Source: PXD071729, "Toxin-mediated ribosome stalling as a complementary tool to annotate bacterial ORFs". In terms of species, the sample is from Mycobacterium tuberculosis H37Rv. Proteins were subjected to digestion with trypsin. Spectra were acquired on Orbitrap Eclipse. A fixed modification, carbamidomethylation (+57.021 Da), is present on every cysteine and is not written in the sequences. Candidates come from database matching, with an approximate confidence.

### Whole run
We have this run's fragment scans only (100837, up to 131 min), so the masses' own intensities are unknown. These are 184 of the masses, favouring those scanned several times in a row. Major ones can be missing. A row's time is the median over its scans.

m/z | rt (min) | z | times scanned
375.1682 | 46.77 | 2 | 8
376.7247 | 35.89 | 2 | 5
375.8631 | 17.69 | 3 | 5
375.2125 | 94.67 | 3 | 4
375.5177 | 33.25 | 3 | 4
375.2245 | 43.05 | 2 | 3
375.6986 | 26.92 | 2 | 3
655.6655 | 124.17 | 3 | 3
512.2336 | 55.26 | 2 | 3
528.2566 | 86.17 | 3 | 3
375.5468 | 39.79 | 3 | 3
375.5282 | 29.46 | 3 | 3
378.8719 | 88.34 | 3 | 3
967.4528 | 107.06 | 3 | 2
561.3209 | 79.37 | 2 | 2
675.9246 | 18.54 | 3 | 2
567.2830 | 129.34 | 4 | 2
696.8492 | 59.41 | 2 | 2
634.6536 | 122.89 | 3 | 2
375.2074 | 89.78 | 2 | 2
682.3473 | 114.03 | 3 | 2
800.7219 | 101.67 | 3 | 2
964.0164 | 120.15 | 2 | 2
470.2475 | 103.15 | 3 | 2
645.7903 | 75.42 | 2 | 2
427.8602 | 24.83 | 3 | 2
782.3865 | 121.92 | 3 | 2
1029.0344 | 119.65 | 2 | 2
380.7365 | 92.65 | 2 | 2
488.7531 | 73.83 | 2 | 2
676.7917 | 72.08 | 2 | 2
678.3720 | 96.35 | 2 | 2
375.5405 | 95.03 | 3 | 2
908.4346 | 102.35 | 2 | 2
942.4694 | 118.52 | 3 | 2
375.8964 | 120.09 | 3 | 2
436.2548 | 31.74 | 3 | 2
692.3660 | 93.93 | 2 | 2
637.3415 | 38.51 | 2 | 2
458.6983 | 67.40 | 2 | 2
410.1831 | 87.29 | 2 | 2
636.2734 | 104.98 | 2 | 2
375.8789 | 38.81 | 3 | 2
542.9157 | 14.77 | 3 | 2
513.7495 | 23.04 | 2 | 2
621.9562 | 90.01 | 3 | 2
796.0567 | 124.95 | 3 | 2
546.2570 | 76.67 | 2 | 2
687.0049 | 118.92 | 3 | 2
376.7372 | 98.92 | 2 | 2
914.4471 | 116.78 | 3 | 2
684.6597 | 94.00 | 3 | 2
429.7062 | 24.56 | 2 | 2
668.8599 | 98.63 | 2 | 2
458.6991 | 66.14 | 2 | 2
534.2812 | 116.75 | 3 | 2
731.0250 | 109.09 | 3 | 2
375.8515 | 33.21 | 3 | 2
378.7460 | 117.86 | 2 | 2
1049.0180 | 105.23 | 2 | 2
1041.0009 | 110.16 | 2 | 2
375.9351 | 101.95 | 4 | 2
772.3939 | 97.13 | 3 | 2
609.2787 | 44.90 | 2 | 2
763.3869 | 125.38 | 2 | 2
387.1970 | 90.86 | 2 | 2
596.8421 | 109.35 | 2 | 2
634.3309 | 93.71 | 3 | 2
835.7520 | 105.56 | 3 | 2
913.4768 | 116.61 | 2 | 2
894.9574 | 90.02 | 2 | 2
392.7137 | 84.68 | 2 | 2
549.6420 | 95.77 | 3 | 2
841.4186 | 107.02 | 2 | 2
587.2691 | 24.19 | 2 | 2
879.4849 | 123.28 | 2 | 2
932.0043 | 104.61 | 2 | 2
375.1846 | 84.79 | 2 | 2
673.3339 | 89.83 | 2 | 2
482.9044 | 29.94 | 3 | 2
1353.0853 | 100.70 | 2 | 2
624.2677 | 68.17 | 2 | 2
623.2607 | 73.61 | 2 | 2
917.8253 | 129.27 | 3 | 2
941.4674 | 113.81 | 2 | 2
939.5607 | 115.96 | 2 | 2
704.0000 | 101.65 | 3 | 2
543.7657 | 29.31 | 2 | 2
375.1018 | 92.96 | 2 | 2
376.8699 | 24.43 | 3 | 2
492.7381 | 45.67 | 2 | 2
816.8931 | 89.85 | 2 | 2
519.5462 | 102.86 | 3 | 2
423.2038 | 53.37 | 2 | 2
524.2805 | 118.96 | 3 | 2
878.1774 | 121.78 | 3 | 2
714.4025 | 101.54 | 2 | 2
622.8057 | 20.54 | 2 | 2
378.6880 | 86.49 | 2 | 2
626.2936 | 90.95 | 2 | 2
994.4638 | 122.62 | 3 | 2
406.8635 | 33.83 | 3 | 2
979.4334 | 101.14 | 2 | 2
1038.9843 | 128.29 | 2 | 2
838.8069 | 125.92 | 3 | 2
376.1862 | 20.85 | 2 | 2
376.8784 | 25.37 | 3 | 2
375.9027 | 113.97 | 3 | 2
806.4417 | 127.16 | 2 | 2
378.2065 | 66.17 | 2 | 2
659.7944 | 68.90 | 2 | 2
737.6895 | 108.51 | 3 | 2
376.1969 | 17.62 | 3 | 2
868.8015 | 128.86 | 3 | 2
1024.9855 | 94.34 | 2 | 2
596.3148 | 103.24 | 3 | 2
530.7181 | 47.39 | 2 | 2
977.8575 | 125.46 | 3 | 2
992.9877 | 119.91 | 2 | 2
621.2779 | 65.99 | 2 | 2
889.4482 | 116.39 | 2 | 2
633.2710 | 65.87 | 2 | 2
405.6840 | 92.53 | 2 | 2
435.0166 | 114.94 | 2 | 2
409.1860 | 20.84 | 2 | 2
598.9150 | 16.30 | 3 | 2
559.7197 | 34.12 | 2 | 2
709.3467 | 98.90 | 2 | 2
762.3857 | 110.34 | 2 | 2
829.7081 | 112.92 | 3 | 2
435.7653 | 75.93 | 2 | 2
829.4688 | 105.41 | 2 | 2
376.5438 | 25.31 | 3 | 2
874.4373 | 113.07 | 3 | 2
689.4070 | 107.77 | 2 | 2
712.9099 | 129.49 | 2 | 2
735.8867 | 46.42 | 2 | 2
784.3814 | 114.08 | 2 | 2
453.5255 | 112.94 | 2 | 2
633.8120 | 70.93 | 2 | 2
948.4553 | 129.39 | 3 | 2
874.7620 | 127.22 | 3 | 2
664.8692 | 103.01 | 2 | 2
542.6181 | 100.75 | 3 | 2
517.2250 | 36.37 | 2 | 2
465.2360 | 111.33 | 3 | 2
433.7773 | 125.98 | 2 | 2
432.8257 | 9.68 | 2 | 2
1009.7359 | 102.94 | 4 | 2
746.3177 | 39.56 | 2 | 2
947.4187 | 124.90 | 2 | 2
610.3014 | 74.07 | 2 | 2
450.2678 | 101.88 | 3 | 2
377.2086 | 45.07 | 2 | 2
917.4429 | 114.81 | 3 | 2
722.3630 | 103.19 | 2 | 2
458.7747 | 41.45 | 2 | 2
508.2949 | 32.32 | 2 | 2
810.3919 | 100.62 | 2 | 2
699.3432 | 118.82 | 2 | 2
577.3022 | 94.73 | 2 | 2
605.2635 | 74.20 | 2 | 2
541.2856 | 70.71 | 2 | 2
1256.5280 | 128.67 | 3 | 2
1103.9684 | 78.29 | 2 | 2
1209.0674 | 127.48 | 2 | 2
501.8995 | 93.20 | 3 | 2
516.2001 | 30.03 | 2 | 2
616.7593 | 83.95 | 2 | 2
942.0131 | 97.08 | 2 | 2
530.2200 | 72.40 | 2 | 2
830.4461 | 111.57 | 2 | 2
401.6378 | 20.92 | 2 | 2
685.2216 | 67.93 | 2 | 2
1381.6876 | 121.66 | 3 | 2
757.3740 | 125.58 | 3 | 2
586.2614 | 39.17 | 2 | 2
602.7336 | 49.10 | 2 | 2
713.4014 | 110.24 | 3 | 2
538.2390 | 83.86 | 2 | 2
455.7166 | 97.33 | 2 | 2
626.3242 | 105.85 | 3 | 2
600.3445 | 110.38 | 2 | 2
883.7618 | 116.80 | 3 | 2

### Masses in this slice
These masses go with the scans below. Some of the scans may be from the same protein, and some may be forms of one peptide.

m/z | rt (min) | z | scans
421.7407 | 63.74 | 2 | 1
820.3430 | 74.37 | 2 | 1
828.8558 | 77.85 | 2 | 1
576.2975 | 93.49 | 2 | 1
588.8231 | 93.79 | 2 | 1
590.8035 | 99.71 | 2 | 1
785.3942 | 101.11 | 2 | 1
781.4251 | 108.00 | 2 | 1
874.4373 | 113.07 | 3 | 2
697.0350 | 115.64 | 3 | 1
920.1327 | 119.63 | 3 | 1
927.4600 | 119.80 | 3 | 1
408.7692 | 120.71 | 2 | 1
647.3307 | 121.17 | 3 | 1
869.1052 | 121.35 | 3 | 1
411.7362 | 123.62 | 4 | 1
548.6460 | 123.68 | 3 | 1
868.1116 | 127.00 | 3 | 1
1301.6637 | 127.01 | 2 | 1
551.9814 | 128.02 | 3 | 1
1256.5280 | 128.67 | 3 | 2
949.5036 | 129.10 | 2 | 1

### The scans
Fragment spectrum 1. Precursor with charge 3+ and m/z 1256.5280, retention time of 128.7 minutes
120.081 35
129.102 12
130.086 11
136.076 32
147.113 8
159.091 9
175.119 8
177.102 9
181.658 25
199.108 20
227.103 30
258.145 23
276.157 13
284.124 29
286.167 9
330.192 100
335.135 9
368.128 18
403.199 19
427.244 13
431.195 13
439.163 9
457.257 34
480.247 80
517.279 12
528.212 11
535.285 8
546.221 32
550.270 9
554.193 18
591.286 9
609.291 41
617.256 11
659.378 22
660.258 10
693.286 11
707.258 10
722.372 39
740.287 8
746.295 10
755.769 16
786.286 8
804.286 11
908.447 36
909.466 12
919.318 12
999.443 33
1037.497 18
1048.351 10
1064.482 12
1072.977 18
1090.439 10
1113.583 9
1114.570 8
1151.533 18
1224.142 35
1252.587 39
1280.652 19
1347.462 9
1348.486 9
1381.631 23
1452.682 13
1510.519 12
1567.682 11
Fragment matches: 480.25 [y4+]; 609.29 [y5+]; 722.37 [y6+]; 1252.59 [y10+]; 908.45 [y7+]; 120.08 [immonium F]; 999.44 [y17++]; 546.22 [int PEGFD]; 136.08 [immonium Y]; 227.10 [int PE]; 284.12 [int PEG]; 258.15 [y2-H2O+]; 1381.63 [y11+]; 199.11 [int PE-CO]; 1151.53 [y9+]; 1072.98 [y18++]; 554.19 [b5+]; 368.13 [b3+]; 1037.50 [y8+]; 276.16 [y2+]; 431.20 [int FPEG]; 1452.68 [y12+]; 919.32 [b8+]; 1064.48 [y18-NH3++]; 1510.52 [b13+]; 129.10 [y1-H2O+]; 1567.68 [y13+]; 804.29 [b7+]; 130.09 [y1-NH3+]; 617.26 [int PEGFDA]; 1048.35 [b9+]; 591.29 [y5-H2O+]; 335.14 [int GNY]; 439.16 [b4+]; 1347.46 [b12+]; 159.09 [immonium W]; 786.29 [b7-H2O+]; 147.11 [y1+]; 740.29 [b7-CH4SO+]
Likeliest peptide: YGM(+15.99)ADSYDEQGNYIFPEGFDAETNEWLEGFEK, high
Source protein: Small ribosomal subunit protein bS1 (rpsA, P9WH43)

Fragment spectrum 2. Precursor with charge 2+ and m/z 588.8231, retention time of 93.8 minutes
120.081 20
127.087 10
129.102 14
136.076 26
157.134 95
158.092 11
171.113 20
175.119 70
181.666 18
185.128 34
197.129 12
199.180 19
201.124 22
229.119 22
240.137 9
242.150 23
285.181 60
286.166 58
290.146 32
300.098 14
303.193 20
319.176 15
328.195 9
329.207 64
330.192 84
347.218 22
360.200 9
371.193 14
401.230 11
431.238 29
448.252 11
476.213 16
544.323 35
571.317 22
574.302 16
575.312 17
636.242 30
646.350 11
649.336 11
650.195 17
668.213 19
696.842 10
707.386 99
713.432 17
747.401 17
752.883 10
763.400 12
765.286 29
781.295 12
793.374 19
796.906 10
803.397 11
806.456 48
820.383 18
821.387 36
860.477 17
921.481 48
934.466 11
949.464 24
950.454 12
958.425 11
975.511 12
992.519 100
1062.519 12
Fragment matches: 992.52 [y9+]; 707.39 [y6+]; 157.13 [a2+]; 175.12 [y1+]; 921.48 [y8+]; 806.46 [y7+]; 544.32 [y5+]; 185.13 [b2+]; 431.24 [y4+]; 136.08 [immonium Y]; 371.19 [b4+]; 158.09 [y1-NH3+]; 360.20 [y3+]
Likeliest peptide: AIADVYLANAR, high
Source protein: Possible oxidoreductase (Rv3368c, O50397)

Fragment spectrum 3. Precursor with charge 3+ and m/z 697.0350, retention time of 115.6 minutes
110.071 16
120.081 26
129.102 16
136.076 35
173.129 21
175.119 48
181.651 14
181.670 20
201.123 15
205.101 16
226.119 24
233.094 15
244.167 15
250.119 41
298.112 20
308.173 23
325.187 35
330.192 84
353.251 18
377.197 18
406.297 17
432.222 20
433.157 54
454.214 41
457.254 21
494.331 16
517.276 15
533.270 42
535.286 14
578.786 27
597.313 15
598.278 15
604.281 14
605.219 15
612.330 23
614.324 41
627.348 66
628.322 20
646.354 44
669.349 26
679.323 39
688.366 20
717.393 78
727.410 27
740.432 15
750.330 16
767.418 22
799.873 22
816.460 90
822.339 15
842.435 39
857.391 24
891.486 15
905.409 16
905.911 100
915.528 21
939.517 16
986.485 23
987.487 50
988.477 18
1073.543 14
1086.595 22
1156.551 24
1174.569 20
Fragment matches: 816.46 [y8+]; 717.39 [y7+]; 175.12 [y1+]; 646.35 [y6+]; 533.27 [y5+]; 614.32 [b5+]; 842.44 [b7+]; 578.79 [b11-H2O++]; 727.41 [b6+]; 1156.55 [b11-H2O+]; 915.53 [y9+]; 628.32 [b12-H2O++]; 432.22 [y4+]; 1174.57 [b11+]; 891.49 [b18-H2O++]
Likeliest peptide: QRDTLIDSSGTVVAITAADR, high
Source protein: Immunity factor for TNT (Rv3902c, O05443)

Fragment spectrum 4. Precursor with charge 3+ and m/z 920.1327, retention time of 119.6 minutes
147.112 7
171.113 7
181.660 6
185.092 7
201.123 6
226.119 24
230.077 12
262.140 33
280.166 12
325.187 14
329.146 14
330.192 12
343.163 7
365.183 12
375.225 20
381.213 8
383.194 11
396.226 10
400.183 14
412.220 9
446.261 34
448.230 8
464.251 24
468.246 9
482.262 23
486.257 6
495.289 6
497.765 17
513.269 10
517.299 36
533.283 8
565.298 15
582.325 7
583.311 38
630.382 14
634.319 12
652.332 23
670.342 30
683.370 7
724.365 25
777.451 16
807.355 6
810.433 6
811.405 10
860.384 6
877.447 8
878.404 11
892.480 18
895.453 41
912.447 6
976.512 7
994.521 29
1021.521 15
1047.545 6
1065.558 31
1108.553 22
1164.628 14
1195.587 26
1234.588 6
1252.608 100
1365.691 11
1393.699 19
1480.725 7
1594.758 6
Fragment matches: 1252.61 [y12+]; 895.45 [b9+]; 583.31 [b6+]; 517.30 [y5+]; 446.26 [y4+]; 262.14 [y2+]; 1065.56 [b11+]; 670.34 [b7+]; 994.52 [b10+]; 1195.59 [y11+]; 226.12 [int PQ]; 464.25 [b5-H2O+]; 652.33 [b7-H2O+]; 482.26 [b5+]; 1108.55 [y10+]; 375.23 [y3+]; 1393.70 [b14+]; 892.48 [y8+]; 777.45 [y7+]; 565.30 [b6-H2O+]; 1021.52 [y9+]; 1164.63 [b12+]; 329.15 [int VND]; 325.19 [int PQV]; 630.38 [y6+]; 400.18 [int AVND]; 365.18 [b4-H2O+]; 230.08 [int ND]; 1365.69 [y13+]; 383.19 [b4+]; 396.23 [int PQVA]; 412.22 [int SPQV]; 877.45 [b9-H2O+]; 171.11 [int VA]; 147.11 [y1+]; 185.09 [b2+]; 1480.73 [y14+]; 343.16 [int NDI]; 976.51 [b10-H2O+]; 495.29 [int PQVAV]; 1047.55 [b11-H2O+]; 486.26 [int PTVTS]; 1234.59 [y12-H2O+]; 201.12 [int TV]; 1594.76 [y15+]
Likeliest peptide: PSPTVTSPQVAVNDIGSSEDFLAAIDK, high
Source protein: Small ribosomal subunit protein bS1 (rpsA, P9WH43)

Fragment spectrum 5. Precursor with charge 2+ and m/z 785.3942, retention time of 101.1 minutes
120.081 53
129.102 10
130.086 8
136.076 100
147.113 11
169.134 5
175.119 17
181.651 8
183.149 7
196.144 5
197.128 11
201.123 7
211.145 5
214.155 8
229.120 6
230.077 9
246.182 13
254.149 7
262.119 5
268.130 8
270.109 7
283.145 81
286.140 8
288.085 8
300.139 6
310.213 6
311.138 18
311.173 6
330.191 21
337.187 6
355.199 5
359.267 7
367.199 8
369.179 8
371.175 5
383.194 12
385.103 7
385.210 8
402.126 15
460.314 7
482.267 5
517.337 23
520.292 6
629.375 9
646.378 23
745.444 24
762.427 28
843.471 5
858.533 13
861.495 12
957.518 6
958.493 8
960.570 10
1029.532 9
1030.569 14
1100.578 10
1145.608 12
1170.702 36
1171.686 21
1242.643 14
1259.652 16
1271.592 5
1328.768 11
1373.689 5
Fragment matches: 136.08 [immonium Y]; 283.15 [a2+]; 120.08 [immonium F]; 745.44 [y7+]; 517.34 [y5+]; 646.38 [y6+]; 311.14 [b2+]; 1259.65 [y12+]; 402.13 [int NDGD]; 246.18 [y2+]; 858.53 [y8+]; 1145.61 [y11+]; 147.11 [y1+]; 129.10 [y1-H2O+]; 230.08 [int ND]; 385.21 [int GDIV]; 130.09 [y1-NH3+]; 286.14 [int GDI]; 288.09 [int DGD]; 201.12 [int DI-CO]; 460.31 [y4+]; 359.27 [y3+]; 229.12 [int DI]; 262.12 [int FN]
Likeliest peptide: YFNDGDIVEGTIVK, high
Source protein: Small ribosomal subunit protein bS1 (rpsA, P9WH43)
Apparently also in the isolation window: QLSAPLVVPQPPAPR/2 at m/z 785.46, with 175.12 [y1+]; 762.43 [y7+]; 861.50 [y8+]; 960.57 [y9+]; 1170.70 [y11+]; 1328.77 [y13+]

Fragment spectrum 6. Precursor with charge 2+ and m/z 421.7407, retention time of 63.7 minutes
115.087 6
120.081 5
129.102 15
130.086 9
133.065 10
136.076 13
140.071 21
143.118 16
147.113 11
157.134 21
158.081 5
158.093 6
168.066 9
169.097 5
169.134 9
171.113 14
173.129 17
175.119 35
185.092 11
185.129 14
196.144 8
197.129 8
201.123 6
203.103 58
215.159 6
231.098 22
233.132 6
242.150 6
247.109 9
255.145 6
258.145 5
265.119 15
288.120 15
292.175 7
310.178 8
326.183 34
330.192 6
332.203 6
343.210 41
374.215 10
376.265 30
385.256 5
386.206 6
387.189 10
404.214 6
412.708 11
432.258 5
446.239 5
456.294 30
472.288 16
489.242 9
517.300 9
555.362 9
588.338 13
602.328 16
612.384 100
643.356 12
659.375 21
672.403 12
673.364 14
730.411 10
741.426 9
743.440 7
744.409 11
Fragment matches: 612.38 [y6+]; 203.10 [a2+]; 343.21 [y3+]; 175.12 [y1+]; 326.18 [y3-NH3+]; 456.29 [y4+]; 231.10 [b2+]; 288.12 [b3+]; 387.19 [b4+]; 555.36 [y5+]; 741.43 [y7+]; 158.09 [y1-NH3+]; 169.10 [int PA]
Likeliest peptide: TEGVIPAR, high
Source protein: Small ribosomal subunit protein bS1 (rpsA, P9WH43)
Apparently also in the isolation window: LAAALQEK/2 at m/z 422.25, with 147.11 [y1+]; 185.13 [b2+]; 404.21 [y3+]; 517.30 [y4+]; 588.34 [y5+]; 659.38 [y6+]; 730.41 [y7+]

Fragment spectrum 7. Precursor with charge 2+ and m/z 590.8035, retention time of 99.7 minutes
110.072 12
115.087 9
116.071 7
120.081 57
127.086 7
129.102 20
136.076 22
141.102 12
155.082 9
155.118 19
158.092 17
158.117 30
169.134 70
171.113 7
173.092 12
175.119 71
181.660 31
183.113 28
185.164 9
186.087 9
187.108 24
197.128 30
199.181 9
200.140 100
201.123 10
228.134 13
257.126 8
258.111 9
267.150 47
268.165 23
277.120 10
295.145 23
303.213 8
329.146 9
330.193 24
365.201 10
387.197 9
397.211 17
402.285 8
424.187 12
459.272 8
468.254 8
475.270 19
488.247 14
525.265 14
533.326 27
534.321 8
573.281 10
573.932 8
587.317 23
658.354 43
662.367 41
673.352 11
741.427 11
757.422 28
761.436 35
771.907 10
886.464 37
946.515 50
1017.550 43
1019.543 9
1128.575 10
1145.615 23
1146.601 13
Fragment matches: 175.12 [y1+]; 120.08 [immonium F]; 267.15 [a2+]; 658.35 [y6+]; 886.46 [y8+]; 757.42 [y7+]; 295.15 [b2+]; 587.32 [y5+]; 158.09 [y1-NH3+]; 488.25 [y4+]; 424.19 [b3+]; 387.20 [y3+]
Likeliest peptide: FFEVAVTPDR, high
Source protein: Uncharacterized protein (ERS027661_03088, A0A655ACG8)
Apparently also in the isolation window: NLPVAEQAGQVEMVKR/3 at m/z 590.32, with 228.13 [b2+]; 303.21 [y2+]; 402.29 [y3+]; 533.33 [y4+]; 662.37 [y5+]; 761.44 [y6+]; 946.52 [y8+]; 1017.55 [y9+]; 1145.62 [y10+]

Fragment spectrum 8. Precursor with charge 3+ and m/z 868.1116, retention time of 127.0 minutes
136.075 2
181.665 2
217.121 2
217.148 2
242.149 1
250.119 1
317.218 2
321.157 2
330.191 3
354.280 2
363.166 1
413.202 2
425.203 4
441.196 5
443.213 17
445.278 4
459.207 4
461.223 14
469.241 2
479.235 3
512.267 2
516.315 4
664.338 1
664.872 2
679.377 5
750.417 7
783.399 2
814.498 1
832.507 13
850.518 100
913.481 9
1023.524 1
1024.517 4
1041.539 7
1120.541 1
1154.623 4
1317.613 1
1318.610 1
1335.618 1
Fragment matches: 913.48 [y9+]; 1041.54 [y10+]; 750.42 [y8+]; 679.38 [y7+]; 445.28 [y5+]; 516.32 [y6+]; 1154.62 [y11+]; 1024.52 [y10-NH3+]; 317.22 [y3+]; 469.24 [b6-H2O+]; 136.08 [immonium Y]; 783.40 [b9-H2O+]; 1335.62 [b15+]; 242.15 [int AGL]; 1318.61 [b15-H2O+ 13C]; 363.17 [int QYA]; 1317.61 [b15-H2O+]
Likeliest peptide: GTGTGINTVGFDASGLIQYAYAGAGLK, fairly high
Source protein: NLP/P60 family protein (MT1617, Q7D8A9)

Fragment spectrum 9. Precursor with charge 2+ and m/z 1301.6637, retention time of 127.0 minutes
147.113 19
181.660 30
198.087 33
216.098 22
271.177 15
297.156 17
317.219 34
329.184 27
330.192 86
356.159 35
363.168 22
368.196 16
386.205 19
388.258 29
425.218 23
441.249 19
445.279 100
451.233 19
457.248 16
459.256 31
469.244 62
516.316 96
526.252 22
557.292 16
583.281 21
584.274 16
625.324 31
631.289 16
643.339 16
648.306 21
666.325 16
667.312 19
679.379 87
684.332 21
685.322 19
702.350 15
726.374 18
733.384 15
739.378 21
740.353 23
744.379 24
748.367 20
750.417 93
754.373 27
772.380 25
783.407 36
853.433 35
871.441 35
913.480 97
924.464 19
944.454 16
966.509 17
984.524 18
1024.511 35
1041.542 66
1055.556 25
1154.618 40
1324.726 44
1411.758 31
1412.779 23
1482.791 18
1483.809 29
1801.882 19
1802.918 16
The same neutral mass as scan 8, at another charge and at about the same time. The peaks in common include scan 8's y3+, y5+, y6+, y7+, y8+, y9+, y10+ and y11+.
Fragment matches: 445.28 [y5+]; 913.48 [y9+]; 516.32 [y6+]; 750.42 [y8+]; 679.38 [y7+]; 1041.54 [y10+]; 469.24 [b6-H2O+]; 1324.73 [y13+]; 1154.62 [y11+]; 783.41 [b9-H2O+]; 1024.51 [y10-NH3+]; 356.16 [b5-H2O+]; 317.22 [y3+]; 198.09 [b3-H2O+]; 1411.76 [y14+]; 388.26 [y4+]; 329.18 [int INT]; 216.10 [b3+]; 363.17 [int QYA]; 583.28 [b7-H2O+]; 684.33 [b8-H2O+]; 147.11 [y1+]; 386.21 [int TGIN]; 685.32 [b8-NH3+]; 1482.79 [y15+]; 584.27 [b7-NH3+]; 702.35 [b8+]; 733.38 [y8-NH3+]
Likeliest peptide: GTGTGINTVGFDASGLIQYAYAGAGLK, high
Source protein: NLP/P60 family protein (MT1617, Q7D8A9)

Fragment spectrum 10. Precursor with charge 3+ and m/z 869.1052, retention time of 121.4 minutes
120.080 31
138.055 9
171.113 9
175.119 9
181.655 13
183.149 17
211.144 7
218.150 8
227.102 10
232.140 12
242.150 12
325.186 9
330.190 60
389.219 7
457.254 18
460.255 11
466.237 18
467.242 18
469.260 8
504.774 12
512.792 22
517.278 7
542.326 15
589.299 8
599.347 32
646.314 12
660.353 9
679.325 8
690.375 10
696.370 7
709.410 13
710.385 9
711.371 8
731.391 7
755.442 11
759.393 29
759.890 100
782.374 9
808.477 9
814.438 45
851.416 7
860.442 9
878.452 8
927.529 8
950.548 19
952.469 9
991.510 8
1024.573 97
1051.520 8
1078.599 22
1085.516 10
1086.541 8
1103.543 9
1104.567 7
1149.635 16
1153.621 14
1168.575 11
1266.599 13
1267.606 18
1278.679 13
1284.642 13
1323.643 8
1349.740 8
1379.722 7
Fragment matches: 1024.57 [y11+]; 814.44 [y9+]; 599.35 [y7+]; 120.08 [immonium F]; 759.39 [b8+]; 512.79 [y11++]; 542.33 [y6+]; 1153.62 [y12+]; 1284.64 [y13+]; 646.31 [b7+]; 242.15 [b3+]; 460.26 [b5+]; 1085.52 [b12-H2O+]; 710.39 [y8-NH3+]; 171.11 [b2+]; 1103.54 [b12+]; 325.19 [int PGGI]; 927.53 [y10+]; 218.15 [y2+]; 851.42 [y17-NH3++]
Likeliest peptide: VAAAFADIAGSEFAMEPISQGPGGIAK, high
Source protein: Uncharacterized protein (ERS027661_03088, A0A655ACG8)

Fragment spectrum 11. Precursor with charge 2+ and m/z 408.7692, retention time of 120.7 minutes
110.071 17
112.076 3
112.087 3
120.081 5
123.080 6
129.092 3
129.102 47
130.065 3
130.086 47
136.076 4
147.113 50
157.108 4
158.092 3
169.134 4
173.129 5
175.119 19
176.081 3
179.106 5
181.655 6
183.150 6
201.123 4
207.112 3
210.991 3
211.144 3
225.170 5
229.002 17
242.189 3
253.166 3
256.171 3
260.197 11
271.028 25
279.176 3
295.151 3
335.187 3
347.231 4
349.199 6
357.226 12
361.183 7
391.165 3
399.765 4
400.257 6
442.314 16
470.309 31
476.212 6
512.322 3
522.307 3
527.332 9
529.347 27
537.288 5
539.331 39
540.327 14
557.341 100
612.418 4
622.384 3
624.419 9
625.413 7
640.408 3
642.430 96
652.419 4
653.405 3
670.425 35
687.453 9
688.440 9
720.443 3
Fragment matches: 557.34 [b5+]; 642.43 [a6+]; 147.11 [y1+]; 129.10 [y1-H2O+]; 130.09 [y1-NH3+]; 539.33 [b5-H2O+]; 670.43 [b6+]; 470.31 [b4+]; 529.35 [a5+]; 442.31 [a4+]; 357.23 [b3+]; 260.20 [y2+]; 400.26 [parent-NH3++]; 173.13 [int IS-CO]; 652.42 [b6-H2O+]; 347.23 [y3+]; 399.77 [parent-H2O++]; 201.12 [int IS]; 112.09 [immonium R-NH3]; 253.17 [b2-NH3+]; 279.18 [b5++]; 653.41 [b6-NH3+]
Likeliest peptide: RISLSLK, fairly high
Source protein: Small ribosomal subunit protein bS1 (rpsA, P9WH43)

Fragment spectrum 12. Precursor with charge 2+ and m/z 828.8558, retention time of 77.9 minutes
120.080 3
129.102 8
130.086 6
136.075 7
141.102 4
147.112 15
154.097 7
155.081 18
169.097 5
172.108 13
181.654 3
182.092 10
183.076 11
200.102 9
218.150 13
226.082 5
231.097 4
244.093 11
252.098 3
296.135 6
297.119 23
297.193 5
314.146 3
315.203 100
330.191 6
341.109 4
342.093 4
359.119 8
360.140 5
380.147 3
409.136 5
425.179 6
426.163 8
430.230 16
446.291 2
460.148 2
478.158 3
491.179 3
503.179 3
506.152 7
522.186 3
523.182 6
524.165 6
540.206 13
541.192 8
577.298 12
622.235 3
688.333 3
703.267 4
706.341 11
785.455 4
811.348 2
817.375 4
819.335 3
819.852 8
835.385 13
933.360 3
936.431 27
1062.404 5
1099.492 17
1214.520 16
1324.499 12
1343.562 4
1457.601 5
Fragment matches: 315.20 [y3+]; 936.43 [y8+]; 297.12 [b3-NH3+]; 1099.49 [y9+]; 1214.52 [y10+]; 430.23 [y4+]; 147.11 [y1+]; 218.15 [y2+]; 835.39 [y7+]; 540.21 [b5-H2O+]; 172.11 [a2+]; 577.30 [y5+]; 1324.50 [b11-H2O+]; 706.34 [y6+]; 183.08 [b2-NH3+]; 244.09 [int NE]; 182.09 [b2-H2O+]; 200.10 [b2+]; 426.16 [b4-NH3+]; 819.85 [parent-H2O++]; 541.19 [b5-NH3+]; 129.10 [y1-H2O+]; 359.12 [int NED]; 136.08 [immonium Y]; 130.09 [y1-NH3+]; 296.14 [b3-H2O+]; 425.18 [b4-H2O+]; 226.08 [int NE-H2O]; 1062.40 [b9-H2O+]; 1457.60 [y12+]; 169.10 [int PA]; 297.19 [y3-H2O+]; 360.14 [int TEE]; 341.11 [int NED-H2O]; 1343.56 [y11+]; 141.10 [int PA-CO]; 703.27 [b6-H2O+]; 817.38 [y7-H2O+]; 231.10 [int TE]; 120.08 [immonium F]; 314.15 [b3+]; 688.33 [y6-H2O+]; 933.36 [b8-H2O+]; 522.19 [int NEDY]; 380.15 [int DYT]
Likeliest peptide: QANEDYTEEFDPAK, high
Source protein: Small ribosomal subunit protein bS1 (rpsA, P9WH43)

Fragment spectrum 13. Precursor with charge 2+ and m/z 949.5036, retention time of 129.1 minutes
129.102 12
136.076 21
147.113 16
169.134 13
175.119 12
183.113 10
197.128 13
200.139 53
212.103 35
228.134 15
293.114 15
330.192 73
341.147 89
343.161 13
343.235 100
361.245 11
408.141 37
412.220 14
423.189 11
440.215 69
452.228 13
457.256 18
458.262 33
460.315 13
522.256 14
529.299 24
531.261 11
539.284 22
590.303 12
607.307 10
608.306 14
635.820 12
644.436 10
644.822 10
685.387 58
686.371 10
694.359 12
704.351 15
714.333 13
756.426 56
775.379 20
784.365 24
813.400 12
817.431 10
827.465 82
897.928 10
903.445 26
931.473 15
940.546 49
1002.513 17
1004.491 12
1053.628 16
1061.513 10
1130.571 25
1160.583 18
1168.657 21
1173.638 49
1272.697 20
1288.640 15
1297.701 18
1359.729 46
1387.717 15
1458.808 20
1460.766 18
Fragment matches: 343.24 [y3-H2O+]; 341.15 [b3+]; 440.22 [b4+]; 1173.64 [y11+]; 1359.73 [y13+]; 212.10 [b2+]; 539.28 [b5+]; 1272.70 [y12+]; 1458.81 [y14+]; 147.11 [y1+]; 608.31 [b6-H2O+]; 412.22 [a4+]; 522.26 [b5-NH3+]; 460.32 [y4+]; 343.16 [int NEV]; 129.10 [y1-H2O+]; 361.25 [y3+]; 423.19 [b4-NH3+]; 644.44 [y6+]
Likeliest peptide: PNEVVSVGDEVEALVLTK, fairly high
Source protein: Small ribosomal subunit protein bS1 (rpsA, P9WH43)

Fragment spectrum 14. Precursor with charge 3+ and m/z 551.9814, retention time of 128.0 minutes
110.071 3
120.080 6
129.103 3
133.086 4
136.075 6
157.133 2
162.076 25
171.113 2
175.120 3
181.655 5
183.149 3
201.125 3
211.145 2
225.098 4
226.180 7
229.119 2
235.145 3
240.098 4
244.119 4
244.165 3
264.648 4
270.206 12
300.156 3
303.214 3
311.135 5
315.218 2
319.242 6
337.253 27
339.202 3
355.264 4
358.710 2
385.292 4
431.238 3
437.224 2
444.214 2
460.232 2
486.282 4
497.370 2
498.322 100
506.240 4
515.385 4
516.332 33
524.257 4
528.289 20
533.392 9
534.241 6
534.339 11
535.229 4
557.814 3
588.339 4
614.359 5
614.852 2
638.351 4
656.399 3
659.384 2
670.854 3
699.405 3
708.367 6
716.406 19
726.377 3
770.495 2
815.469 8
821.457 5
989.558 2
Fragment matches: 716.41 [y7+]; 815.47 [y8+]; 708.37 [b7-H2O+]; 311.14 [b3-NH3+]; 821.46 [b8-H2O+]; 614.36 [y12++]; 588.34 [y5+]; 240.10 [b2-NH3+]; 303.21 [y2+]; 557.81 [y11++]; 129.10 [y1-H2O+]; 699.41 [y14++]; 726.38 [b7+]; 659.38 [y6+]; 358.71 [y7++]
Likeliest peptide: QQAVIDALVGAGLDRK, high
Source protein: Probable conserved lipoprotein LpqG (lpqG, I6X7X3)

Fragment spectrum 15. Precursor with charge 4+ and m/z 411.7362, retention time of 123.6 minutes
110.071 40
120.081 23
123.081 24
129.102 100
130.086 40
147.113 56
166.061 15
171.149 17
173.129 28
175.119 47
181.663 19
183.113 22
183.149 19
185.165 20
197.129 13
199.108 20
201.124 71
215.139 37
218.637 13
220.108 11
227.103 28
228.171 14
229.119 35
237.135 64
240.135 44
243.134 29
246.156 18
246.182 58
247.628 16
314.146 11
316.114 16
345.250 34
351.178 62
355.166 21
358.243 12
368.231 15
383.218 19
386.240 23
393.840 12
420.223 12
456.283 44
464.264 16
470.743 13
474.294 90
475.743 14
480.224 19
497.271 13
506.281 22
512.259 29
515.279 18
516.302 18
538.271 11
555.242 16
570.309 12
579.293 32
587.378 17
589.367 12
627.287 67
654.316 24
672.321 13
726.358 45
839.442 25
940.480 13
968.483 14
Fragment matches: 129.10 [y1-H2O+]; 474.29 [y4+]; 246.18 [y2+]; 147.11 [y1+]; 456.28 [y4-H2O+]; 240.14 [b2-H2O+]; 130.09 [y1-NH3+]; 345.25 [y3+]; 173.13 [y3++]; 654.32 [b6-H2O+]; 386.24 [int VKGT]; 355.17 [b3-H2O+]; 587.38 [y5+]; 555.24 [b5-H2O+]; 316.11 [int DEA]; 228.17 [y2-H2O+]; 470.74 [b9-H2O++]; 940.48 [b9-H2O+]; 672.32 [b6+]
Likeliest peptide: EKDEAVKGTVIEVVK, fairly high
Source protein: Small ribosomal subunit protein bS1 (rpsA, P9WH43)

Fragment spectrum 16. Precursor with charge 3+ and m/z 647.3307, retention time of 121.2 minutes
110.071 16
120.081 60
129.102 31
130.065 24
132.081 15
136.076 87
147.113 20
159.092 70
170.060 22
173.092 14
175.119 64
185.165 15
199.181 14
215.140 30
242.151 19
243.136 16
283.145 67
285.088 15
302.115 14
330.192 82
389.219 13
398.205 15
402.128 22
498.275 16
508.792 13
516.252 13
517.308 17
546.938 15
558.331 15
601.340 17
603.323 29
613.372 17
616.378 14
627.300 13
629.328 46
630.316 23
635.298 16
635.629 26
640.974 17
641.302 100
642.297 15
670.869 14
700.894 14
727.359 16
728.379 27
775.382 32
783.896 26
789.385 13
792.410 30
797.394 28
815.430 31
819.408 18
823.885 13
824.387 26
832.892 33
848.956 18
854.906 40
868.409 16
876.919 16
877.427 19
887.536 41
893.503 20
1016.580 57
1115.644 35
Relative to scan 5, the neutral mass is about 370.20 Da heavier. Shifted by that mass: that scan's y1+ to 517.31 (y4+ here), y2+ to 616.38 (y5+ here), y5+ to 887.54 (y8+ here), y6+ to 1016.58 (y9+ here), y7+ to 1115.64 (y10+ here).
Fragment matches: 136.08 [immonium Y]; 283.15 [a2+]; 175.12 [y1+]; 120.08 [immonium F]; 1016.58 [y9+]; 887.54 [y8+]; 1115.64 [y10+]; 815.43 [y15++]; 402.13 [int NDGD]; 517.31 [y4+]; 558.33 [y10++]; 700.89 [y13++]; 616.38 [y5+]; 508.79 [y9++]; 389.22 [y3+]
Likeliest peptide: YFNDGDIVEGTIVKVDR, high
Source protein: Small ribosomal subunit protein bS1 (rpsA, P9WH43)

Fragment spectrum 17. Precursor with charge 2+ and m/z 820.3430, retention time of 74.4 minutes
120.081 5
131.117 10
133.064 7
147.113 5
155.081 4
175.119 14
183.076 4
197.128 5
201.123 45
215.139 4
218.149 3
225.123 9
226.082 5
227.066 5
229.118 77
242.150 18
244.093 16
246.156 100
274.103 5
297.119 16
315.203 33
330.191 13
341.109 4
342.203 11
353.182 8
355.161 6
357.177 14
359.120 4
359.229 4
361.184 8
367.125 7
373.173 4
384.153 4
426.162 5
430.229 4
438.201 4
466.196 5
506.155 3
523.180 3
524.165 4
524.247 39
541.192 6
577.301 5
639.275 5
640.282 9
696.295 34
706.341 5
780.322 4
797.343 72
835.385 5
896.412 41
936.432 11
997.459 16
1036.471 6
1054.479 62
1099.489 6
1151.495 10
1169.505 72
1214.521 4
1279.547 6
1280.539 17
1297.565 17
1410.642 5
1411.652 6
Compared with scan 12, the neutral mass is about 17.03 Da lighter. Recurring here: that scan's y3+, y4+, y5+, y6+, y7+, y8+, y9+ and y10+. Moved by the same mass: scan 12's b2+ to 183.08, b3+ to 297.12.
Fragment matches: 201.12 [y2-NH3+]; 315.20 [y3+]; 297.12 [b3+]; 936.43 [y8+]; 1099.49 [y9+]; 541.19 [b5+]; 426.16 [b4+]; 835.39 [y7+]; 706.34 [y6+]; 147.11 [y1+]; 120.08 [immonium F]; 577.30 [y5+]; 430.23 [y4+]; 155.08 [a2+]; 1214.52 [y10+]; 524.17 [b5-NH3+]; 183.08 [b2+]; 218.15 [y2+]; 523.18 [b5-H2O+]
Likeliest peptide: (-17.03)-QANEDYTEEFDPAK, high
Source protein: Small ribosomal subunit protein bS1 (rpsA, P9WH43)
Apparently also in the isolation window: VELQDGTVTGDYDAR/2 at m/z 819.88, with 175.12 [y1+]; 229.12 [b2+]; 246.16 [y2+]; 342.20 [b3+]; 361.18 [y3+]; 524.25 [y4+]; 639.28 [y5+]; 696.30 [y6+]; 797.34 [y7+]; 896.41 [y8+]; 997.46 [y9+]; 1054.48 [y10+]; 1169.51 [y11+]; 1297.57 [y12+]; 1410.64 [y13+]

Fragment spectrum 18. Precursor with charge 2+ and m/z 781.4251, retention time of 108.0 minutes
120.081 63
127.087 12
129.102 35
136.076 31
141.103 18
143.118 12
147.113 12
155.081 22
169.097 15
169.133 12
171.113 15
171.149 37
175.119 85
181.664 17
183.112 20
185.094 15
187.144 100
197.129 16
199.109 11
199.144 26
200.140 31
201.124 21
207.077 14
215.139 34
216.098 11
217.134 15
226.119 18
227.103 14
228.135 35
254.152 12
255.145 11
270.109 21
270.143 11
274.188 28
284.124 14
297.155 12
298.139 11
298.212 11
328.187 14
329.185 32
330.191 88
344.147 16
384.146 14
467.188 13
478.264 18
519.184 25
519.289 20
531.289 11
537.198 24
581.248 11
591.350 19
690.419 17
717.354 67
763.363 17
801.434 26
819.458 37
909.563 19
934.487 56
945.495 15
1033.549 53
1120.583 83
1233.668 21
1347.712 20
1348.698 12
Fragment matches: 187.14 [a2+]; 175.12 [y1+]; 1120.58 [y10+]; 934.49 [y8+]; 1033.55 [y9+]; 819.46 [y7+]; 215.14 [b2+]; 329.19 [b3+]; 1233.67 [y11+]; 1347.71 [y12+]; 591.35 [y5+]; 478.26 [y4+]; 690.42 [y6+]; 197.13 [b2-H2O+]; 344.15 [int VDE]
Likeliest peptide: TLNLSVDEVLTTTR, high
Source protein: Possible oxidoreductase (Rv3368c, O50397)

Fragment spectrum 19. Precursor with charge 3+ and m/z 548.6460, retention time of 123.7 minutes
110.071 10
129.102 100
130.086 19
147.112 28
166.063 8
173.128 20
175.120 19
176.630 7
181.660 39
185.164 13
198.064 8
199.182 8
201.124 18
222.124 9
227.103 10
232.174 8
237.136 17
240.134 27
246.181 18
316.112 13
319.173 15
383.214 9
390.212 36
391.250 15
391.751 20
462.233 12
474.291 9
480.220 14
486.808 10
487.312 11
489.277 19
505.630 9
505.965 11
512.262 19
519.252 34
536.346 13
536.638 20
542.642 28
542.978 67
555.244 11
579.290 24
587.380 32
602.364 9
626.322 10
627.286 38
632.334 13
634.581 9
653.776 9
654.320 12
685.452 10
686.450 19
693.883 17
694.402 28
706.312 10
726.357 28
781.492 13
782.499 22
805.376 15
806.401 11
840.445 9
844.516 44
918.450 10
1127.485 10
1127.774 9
The same neutral mass as scan 15, at another charge and at about the same time. Shared peaks include scan 15's y1+, y2+, y3++, y4+ and y5+.
Fragment matches: 129.10 [y1-H2O+]; 542.98 [parent-NH3+++]; 844.52 [y8+]; 587.38 [y5+]; 147.11 [y1+]; 542.64 [parent-H2O+++]; 240.13 [b2-H2O+]; 173.13 [y3++]; 686.45 [y6+]; 130.09 [y1-NH3+]; 246.18 [y2+]; 316.11 [int DEA]; 536.35 [y10++]; 654.32 [b6-H2O+]; 555.24 [b5-H2O+]; 487.31 [y9++ 13C]; 505.97 [y14+++ 13C]; 486.81 [y9++]; 505.63 [y14+++]; 474.29 [y4+]
Likeliest peptide: EKDEAVKGTVIEVVK, high
Source protein: Small ribosomal subunit protein bS1 (rpsA, P9WH43)
Apparently also in the isolation window: VHNLDPELVDEHAR/3 at m/z 548.61, with 175.12 [y1+]; 237.14 [b2+]; 383.21 [y3+]; 579.29 [b5+]; 627.29 [y5+]; 726.36 [y6+]

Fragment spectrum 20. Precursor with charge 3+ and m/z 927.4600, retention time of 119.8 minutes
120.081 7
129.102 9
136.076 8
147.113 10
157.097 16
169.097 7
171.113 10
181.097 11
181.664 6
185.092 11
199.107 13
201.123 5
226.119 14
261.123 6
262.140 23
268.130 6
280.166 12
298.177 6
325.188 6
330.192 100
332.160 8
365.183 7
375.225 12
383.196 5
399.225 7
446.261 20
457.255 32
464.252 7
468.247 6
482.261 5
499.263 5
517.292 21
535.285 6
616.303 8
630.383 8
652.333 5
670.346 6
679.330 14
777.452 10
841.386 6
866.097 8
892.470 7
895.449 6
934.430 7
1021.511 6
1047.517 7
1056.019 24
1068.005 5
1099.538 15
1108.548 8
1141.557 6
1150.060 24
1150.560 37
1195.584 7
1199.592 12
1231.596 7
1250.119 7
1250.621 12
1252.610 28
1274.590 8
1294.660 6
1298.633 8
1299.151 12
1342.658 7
Compared with scan 4, the neutral mass is about 21.98 Da heavier. The peaks in common include that scan's y5+, y6+, y7+, y8+, y9+, y10+, y11+ and y12+.
Fragment matches: 1150.56 [y22++ 13C]; 1252.61 [y12+]; 1150.06 [y22++]; 1056.02 [y20++]; 262.14 [y2+]; 517.29 [y5+]; 446.26 [y4+]; 157.10 [a2+]; 1099.54 [y21++]; 226.12 [int PQ]; 199.11 [int PT]; 1250.62 [y24++ 13C]; 375.23 [y3+]; 280.17 [int PTV-H2O]; 1199.59 [y23++]; 185.09 [b2+]; 181.10 [int PT-H2O]; 171.11 [int VA]; 777.45 [y7+]; 147.11 [y1+]; 129.10 [y1-H2O+]; 1108.55 [y10+]; 1298.63 [y25++]; 630.38 [y6+]; 866.10 [y25+++]; 365.18 [b4-H2O+]; 1250.12 [y24++]; 1047.52 [y20-NH3++]; 464.25 [b5-H2O+]; 399.23 [int PTVT]; 120.08 [immonium F]; 892.47 [y8+]; 1195.58 [y11+]; 895.45 [b9+]; 298.18 [int PTV]; 325.19 [int PQV]; 670.35 [b7+]; 1021.51 [y9+]; 1141.56 [y22-NH3++]; 201.12 [int TV]; 383.20 [b4+]; 652.33 [b7-H2O+]; 482.26 [b5+]
Likeliest peptide: PSPTVTSPQVAVNDIGSSEDFLAAIDK with a sodium ion in place of a proton (+21.982 Da); the site is not settled, fairly high
Source protein: Small ribosomal subunit protein bS1 (rpsA, P9WH43)

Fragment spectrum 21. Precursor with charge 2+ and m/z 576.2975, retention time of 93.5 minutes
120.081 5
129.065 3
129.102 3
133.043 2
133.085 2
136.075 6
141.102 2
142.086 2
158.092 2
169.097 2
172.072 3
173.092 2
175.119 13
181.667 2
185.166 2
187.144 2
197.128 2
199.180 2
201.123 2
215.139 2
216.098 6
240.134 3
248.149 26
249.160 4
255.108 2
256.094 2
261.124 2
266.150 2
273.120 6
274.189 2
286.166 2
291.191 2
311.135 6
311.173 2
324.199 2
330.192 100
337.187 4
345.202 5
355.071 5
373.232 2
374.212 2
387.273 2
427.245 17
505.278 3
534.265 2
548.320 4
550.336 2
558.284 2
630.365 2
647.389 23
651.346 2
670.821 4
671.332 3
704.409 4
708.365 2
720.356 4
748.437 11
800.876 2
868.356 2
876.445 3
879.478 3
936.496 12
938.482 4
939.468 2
Fragment matches: 647.39 [y5+]; 175.12 [y1+]; 936.50 [y8+]; 748.44 [y6+]; 136.08 [immonium Y]; 273.12 [b3+]; 216.10 [b2+]; 879.48 [y7+]; 324.20 [y5++]; 158.09 [y1-NH3+]; 630.37 [y5-NH3+]; 387.27 [y3+]; 274.19 [y2+]; 255.11 [b3-H2O+]; 256.09 [b3-NH3+]; 550.34 [y4+]
Likeliest peptide: TNGMTPYLVR, high
Source protein: NLP/P60 family protein (MT1617, Q7D8A9)

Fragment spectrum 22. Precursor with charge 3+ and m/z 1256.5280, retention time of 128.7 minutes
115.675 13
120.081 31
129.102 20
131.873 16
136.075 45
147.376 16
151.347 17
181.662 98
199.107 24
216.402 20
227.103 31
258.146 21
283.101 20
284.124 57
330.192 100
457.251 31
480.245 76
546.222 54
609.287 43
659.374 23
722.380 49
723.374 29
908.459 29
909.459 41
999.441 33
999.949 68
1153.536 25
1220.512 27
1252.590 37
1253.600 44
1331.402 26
The same precursor as scan 1 and at about the same time. The peaks in common include that scan's y4+, y5+, y6+, y7+, y10+ and y17++.
Fragment matches: 480.25 [y4+]; 999.95 [y17++ 13C]; 284.12 [int PEG]; 546.22 [int PEGFD]; 722.38 [y6+]; 136.08 [immonium Y]; 1253.60 [y10+ 13C]; 609.29 [y5+]; 1252.59 [y10+]; 999.44 [y17++]; 120.08 [immonium F]; 908.46 [y7+]; 258.15 [y2-H2O+]; 129.10 [y1-H2O+]
Likeliest peptide: YGM(+15.99)ADSYDEQGNYIFPEGFDAETNEWLEGFEK, low
Source protein: Small ribosomal subunit protein bS1 (rpsA, P9WH43), if the peptide is right

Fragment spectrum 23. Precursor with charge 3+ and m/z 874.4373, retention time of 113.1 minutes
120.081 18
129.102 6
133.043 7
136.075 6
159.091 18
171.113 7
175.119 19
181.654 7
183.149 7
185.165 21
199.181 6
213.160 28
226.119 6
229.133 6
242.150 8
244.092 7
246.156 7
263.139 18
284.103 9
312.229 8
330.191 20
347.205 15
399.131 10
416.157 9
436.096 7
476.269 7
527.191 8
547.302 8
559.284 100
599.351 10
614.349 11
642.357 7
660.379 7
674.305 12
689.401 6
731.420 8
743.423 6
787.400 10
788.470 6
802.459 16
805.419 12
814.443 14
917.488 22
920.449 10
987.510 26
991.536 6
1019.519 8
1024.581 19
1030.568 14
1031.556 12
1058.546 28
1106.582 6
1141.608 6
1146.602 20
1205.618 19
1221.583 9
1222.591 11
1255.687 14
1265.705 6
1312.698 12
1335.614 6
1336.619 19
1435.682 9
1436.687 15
Relative to scan 10, the neutral mass is about 16.00 Da heavier. The peaks in common include that scan's b2+, b3+, y7+, y9+ and y11+.
Fragment matches: 1024.58 [y11+]; 120.08 [immonium F]; 814.44 [y9+]; 599.35 [y7+]; 242.15 [b3+]; 171.11 [b2+]; 129.10 [y1-H2O+]
Likeliest peptide: VAAAFADIAGSEFAM(+15.99)EPISQGPGGIAK, low
Source protein: Uncharacterized protein (ERS027661_03088, A0A655ACG8), if the peptide is right
Apparently also in the isolation window: CDCGPQLDAALAMVAR/2 at m/z 874.40, with 175.12 [y1+]; 246.16 [y2+]; 436.10 [b3+]; 547.30 [y5+]; 731.42 [y7+]; 802.46 [y8+]; 917.49 [y9+]; 1030.57 [y10+]; 1255.69 [y12+]; 1312.70 [y13+]

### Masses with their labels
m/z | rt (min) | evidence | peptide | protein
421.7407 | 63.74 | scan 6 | TEGVIPAR | rpsA
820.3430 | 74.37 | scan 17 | (-17.03)-QANEDYTEEFDPAK | rpsA
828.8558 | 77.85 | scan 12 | QANEDYTEEFDPAK | rpsA
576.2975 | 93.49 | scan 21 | TNGMTPYLVR | NLP/P60 family protein (Q7D8A9)
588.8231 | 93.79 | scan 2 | AIADVYLANAR | Possible oxidoreductase (O50397)
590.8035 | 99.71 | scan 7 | FFEVAVTPDR | Uncharacterized protein (A0A655ACG8)
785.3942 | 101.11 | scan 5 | YFNDGDIVEGTIVK | rpsA
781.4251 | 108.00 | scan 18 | TLNLSVDEVLTTTR | Possible oxidoreductase (O50397)
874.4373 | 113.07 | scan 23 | VAAAFADIAGSEFAM(+15.99)EPISQGPGGIAK (uncertain) | Uncharacterized protein (A0A655ACG8), if the peptide is right
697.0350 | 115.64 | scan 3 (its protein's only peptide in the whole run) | QRDTLIDSSGTVVAITAADR | Rv3902c (rests on one peptide)
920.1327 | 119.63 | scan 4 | PSPTVTSPQVAVNDIGSSEDFLAAIDK | rpsA
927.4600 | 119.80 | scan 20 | PSPTVTSPQVAVNDIGSSEDFLAAIDK and a sodium ion in place of a proton (+21.982 Da), position not fixed by the fragments | rpsA
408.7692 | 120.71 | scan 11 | RISLSLK | rpsA
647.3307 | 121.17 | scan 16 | YFNDGDIVEGTIVKVDR | rpsA
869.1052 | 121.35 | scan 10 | VAAAFADIAGSEFAMEPISQGPGGIAK | Uncharacterized protein (A0A655ACG8)
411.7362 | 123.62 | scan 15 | EKDEAVKGTVIEVVK | rpsA
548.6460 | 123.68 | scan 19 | EKDEAVKGTVIEVVK | rpsA
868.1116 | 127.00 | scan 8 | GTGTGINTVGFDASGLIQYAYAGAGLK | NLP/P60 family protein (Q7D8A9)
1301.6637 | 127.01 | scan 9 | GTGTGINTVGFDASGLIQYAYAGAGLK | NLP/P60 family protein (Q7D8A9)
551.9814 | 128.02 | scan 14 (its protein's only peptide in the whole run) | QQAVIDALVGAGLDRK | lpqG (rests on one peptide)
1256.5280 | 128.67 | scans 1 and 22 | YGM(+15.99)ADSYDEQGNYIFPEGFDAETNEWLEGFEK | rpsA
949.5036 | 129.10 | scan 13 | PNEVVSVGDEVEALVLTK | rpsA

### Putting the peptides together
- Scans 1, 4, 5, 6, 11, 12, 13, 15, 16, 17, 19 and 20: 9 peptides of Small ribosomal subunit protein bS1 (rpsA, P9WH43). These scans cover residues 2-28, 32-48, 59-66, 76-93, 121-135 and 357-409 of its 481 residues. Scan 22 may belong here too.
- Scans 2 and 18: 2 peptides of Possible oxidoreductase (Rv3368c, O50397). These scans cover residues 2-15 and 64-74 of its 214 residues.
- Scans 7 and 10: 2 peptides of Uncharacterized protein (ERS027661_03088, A0A655ACG8). These scans cover residues 322-358 of its 493 residues. Scan 23 may belong here too.
- Scans 8, 9 and 21: 2 peptides of NLP/P60 family protein (MT1617, Q7D8A9). These scans cover residues 90-116 and 175-184 of its 249 residues.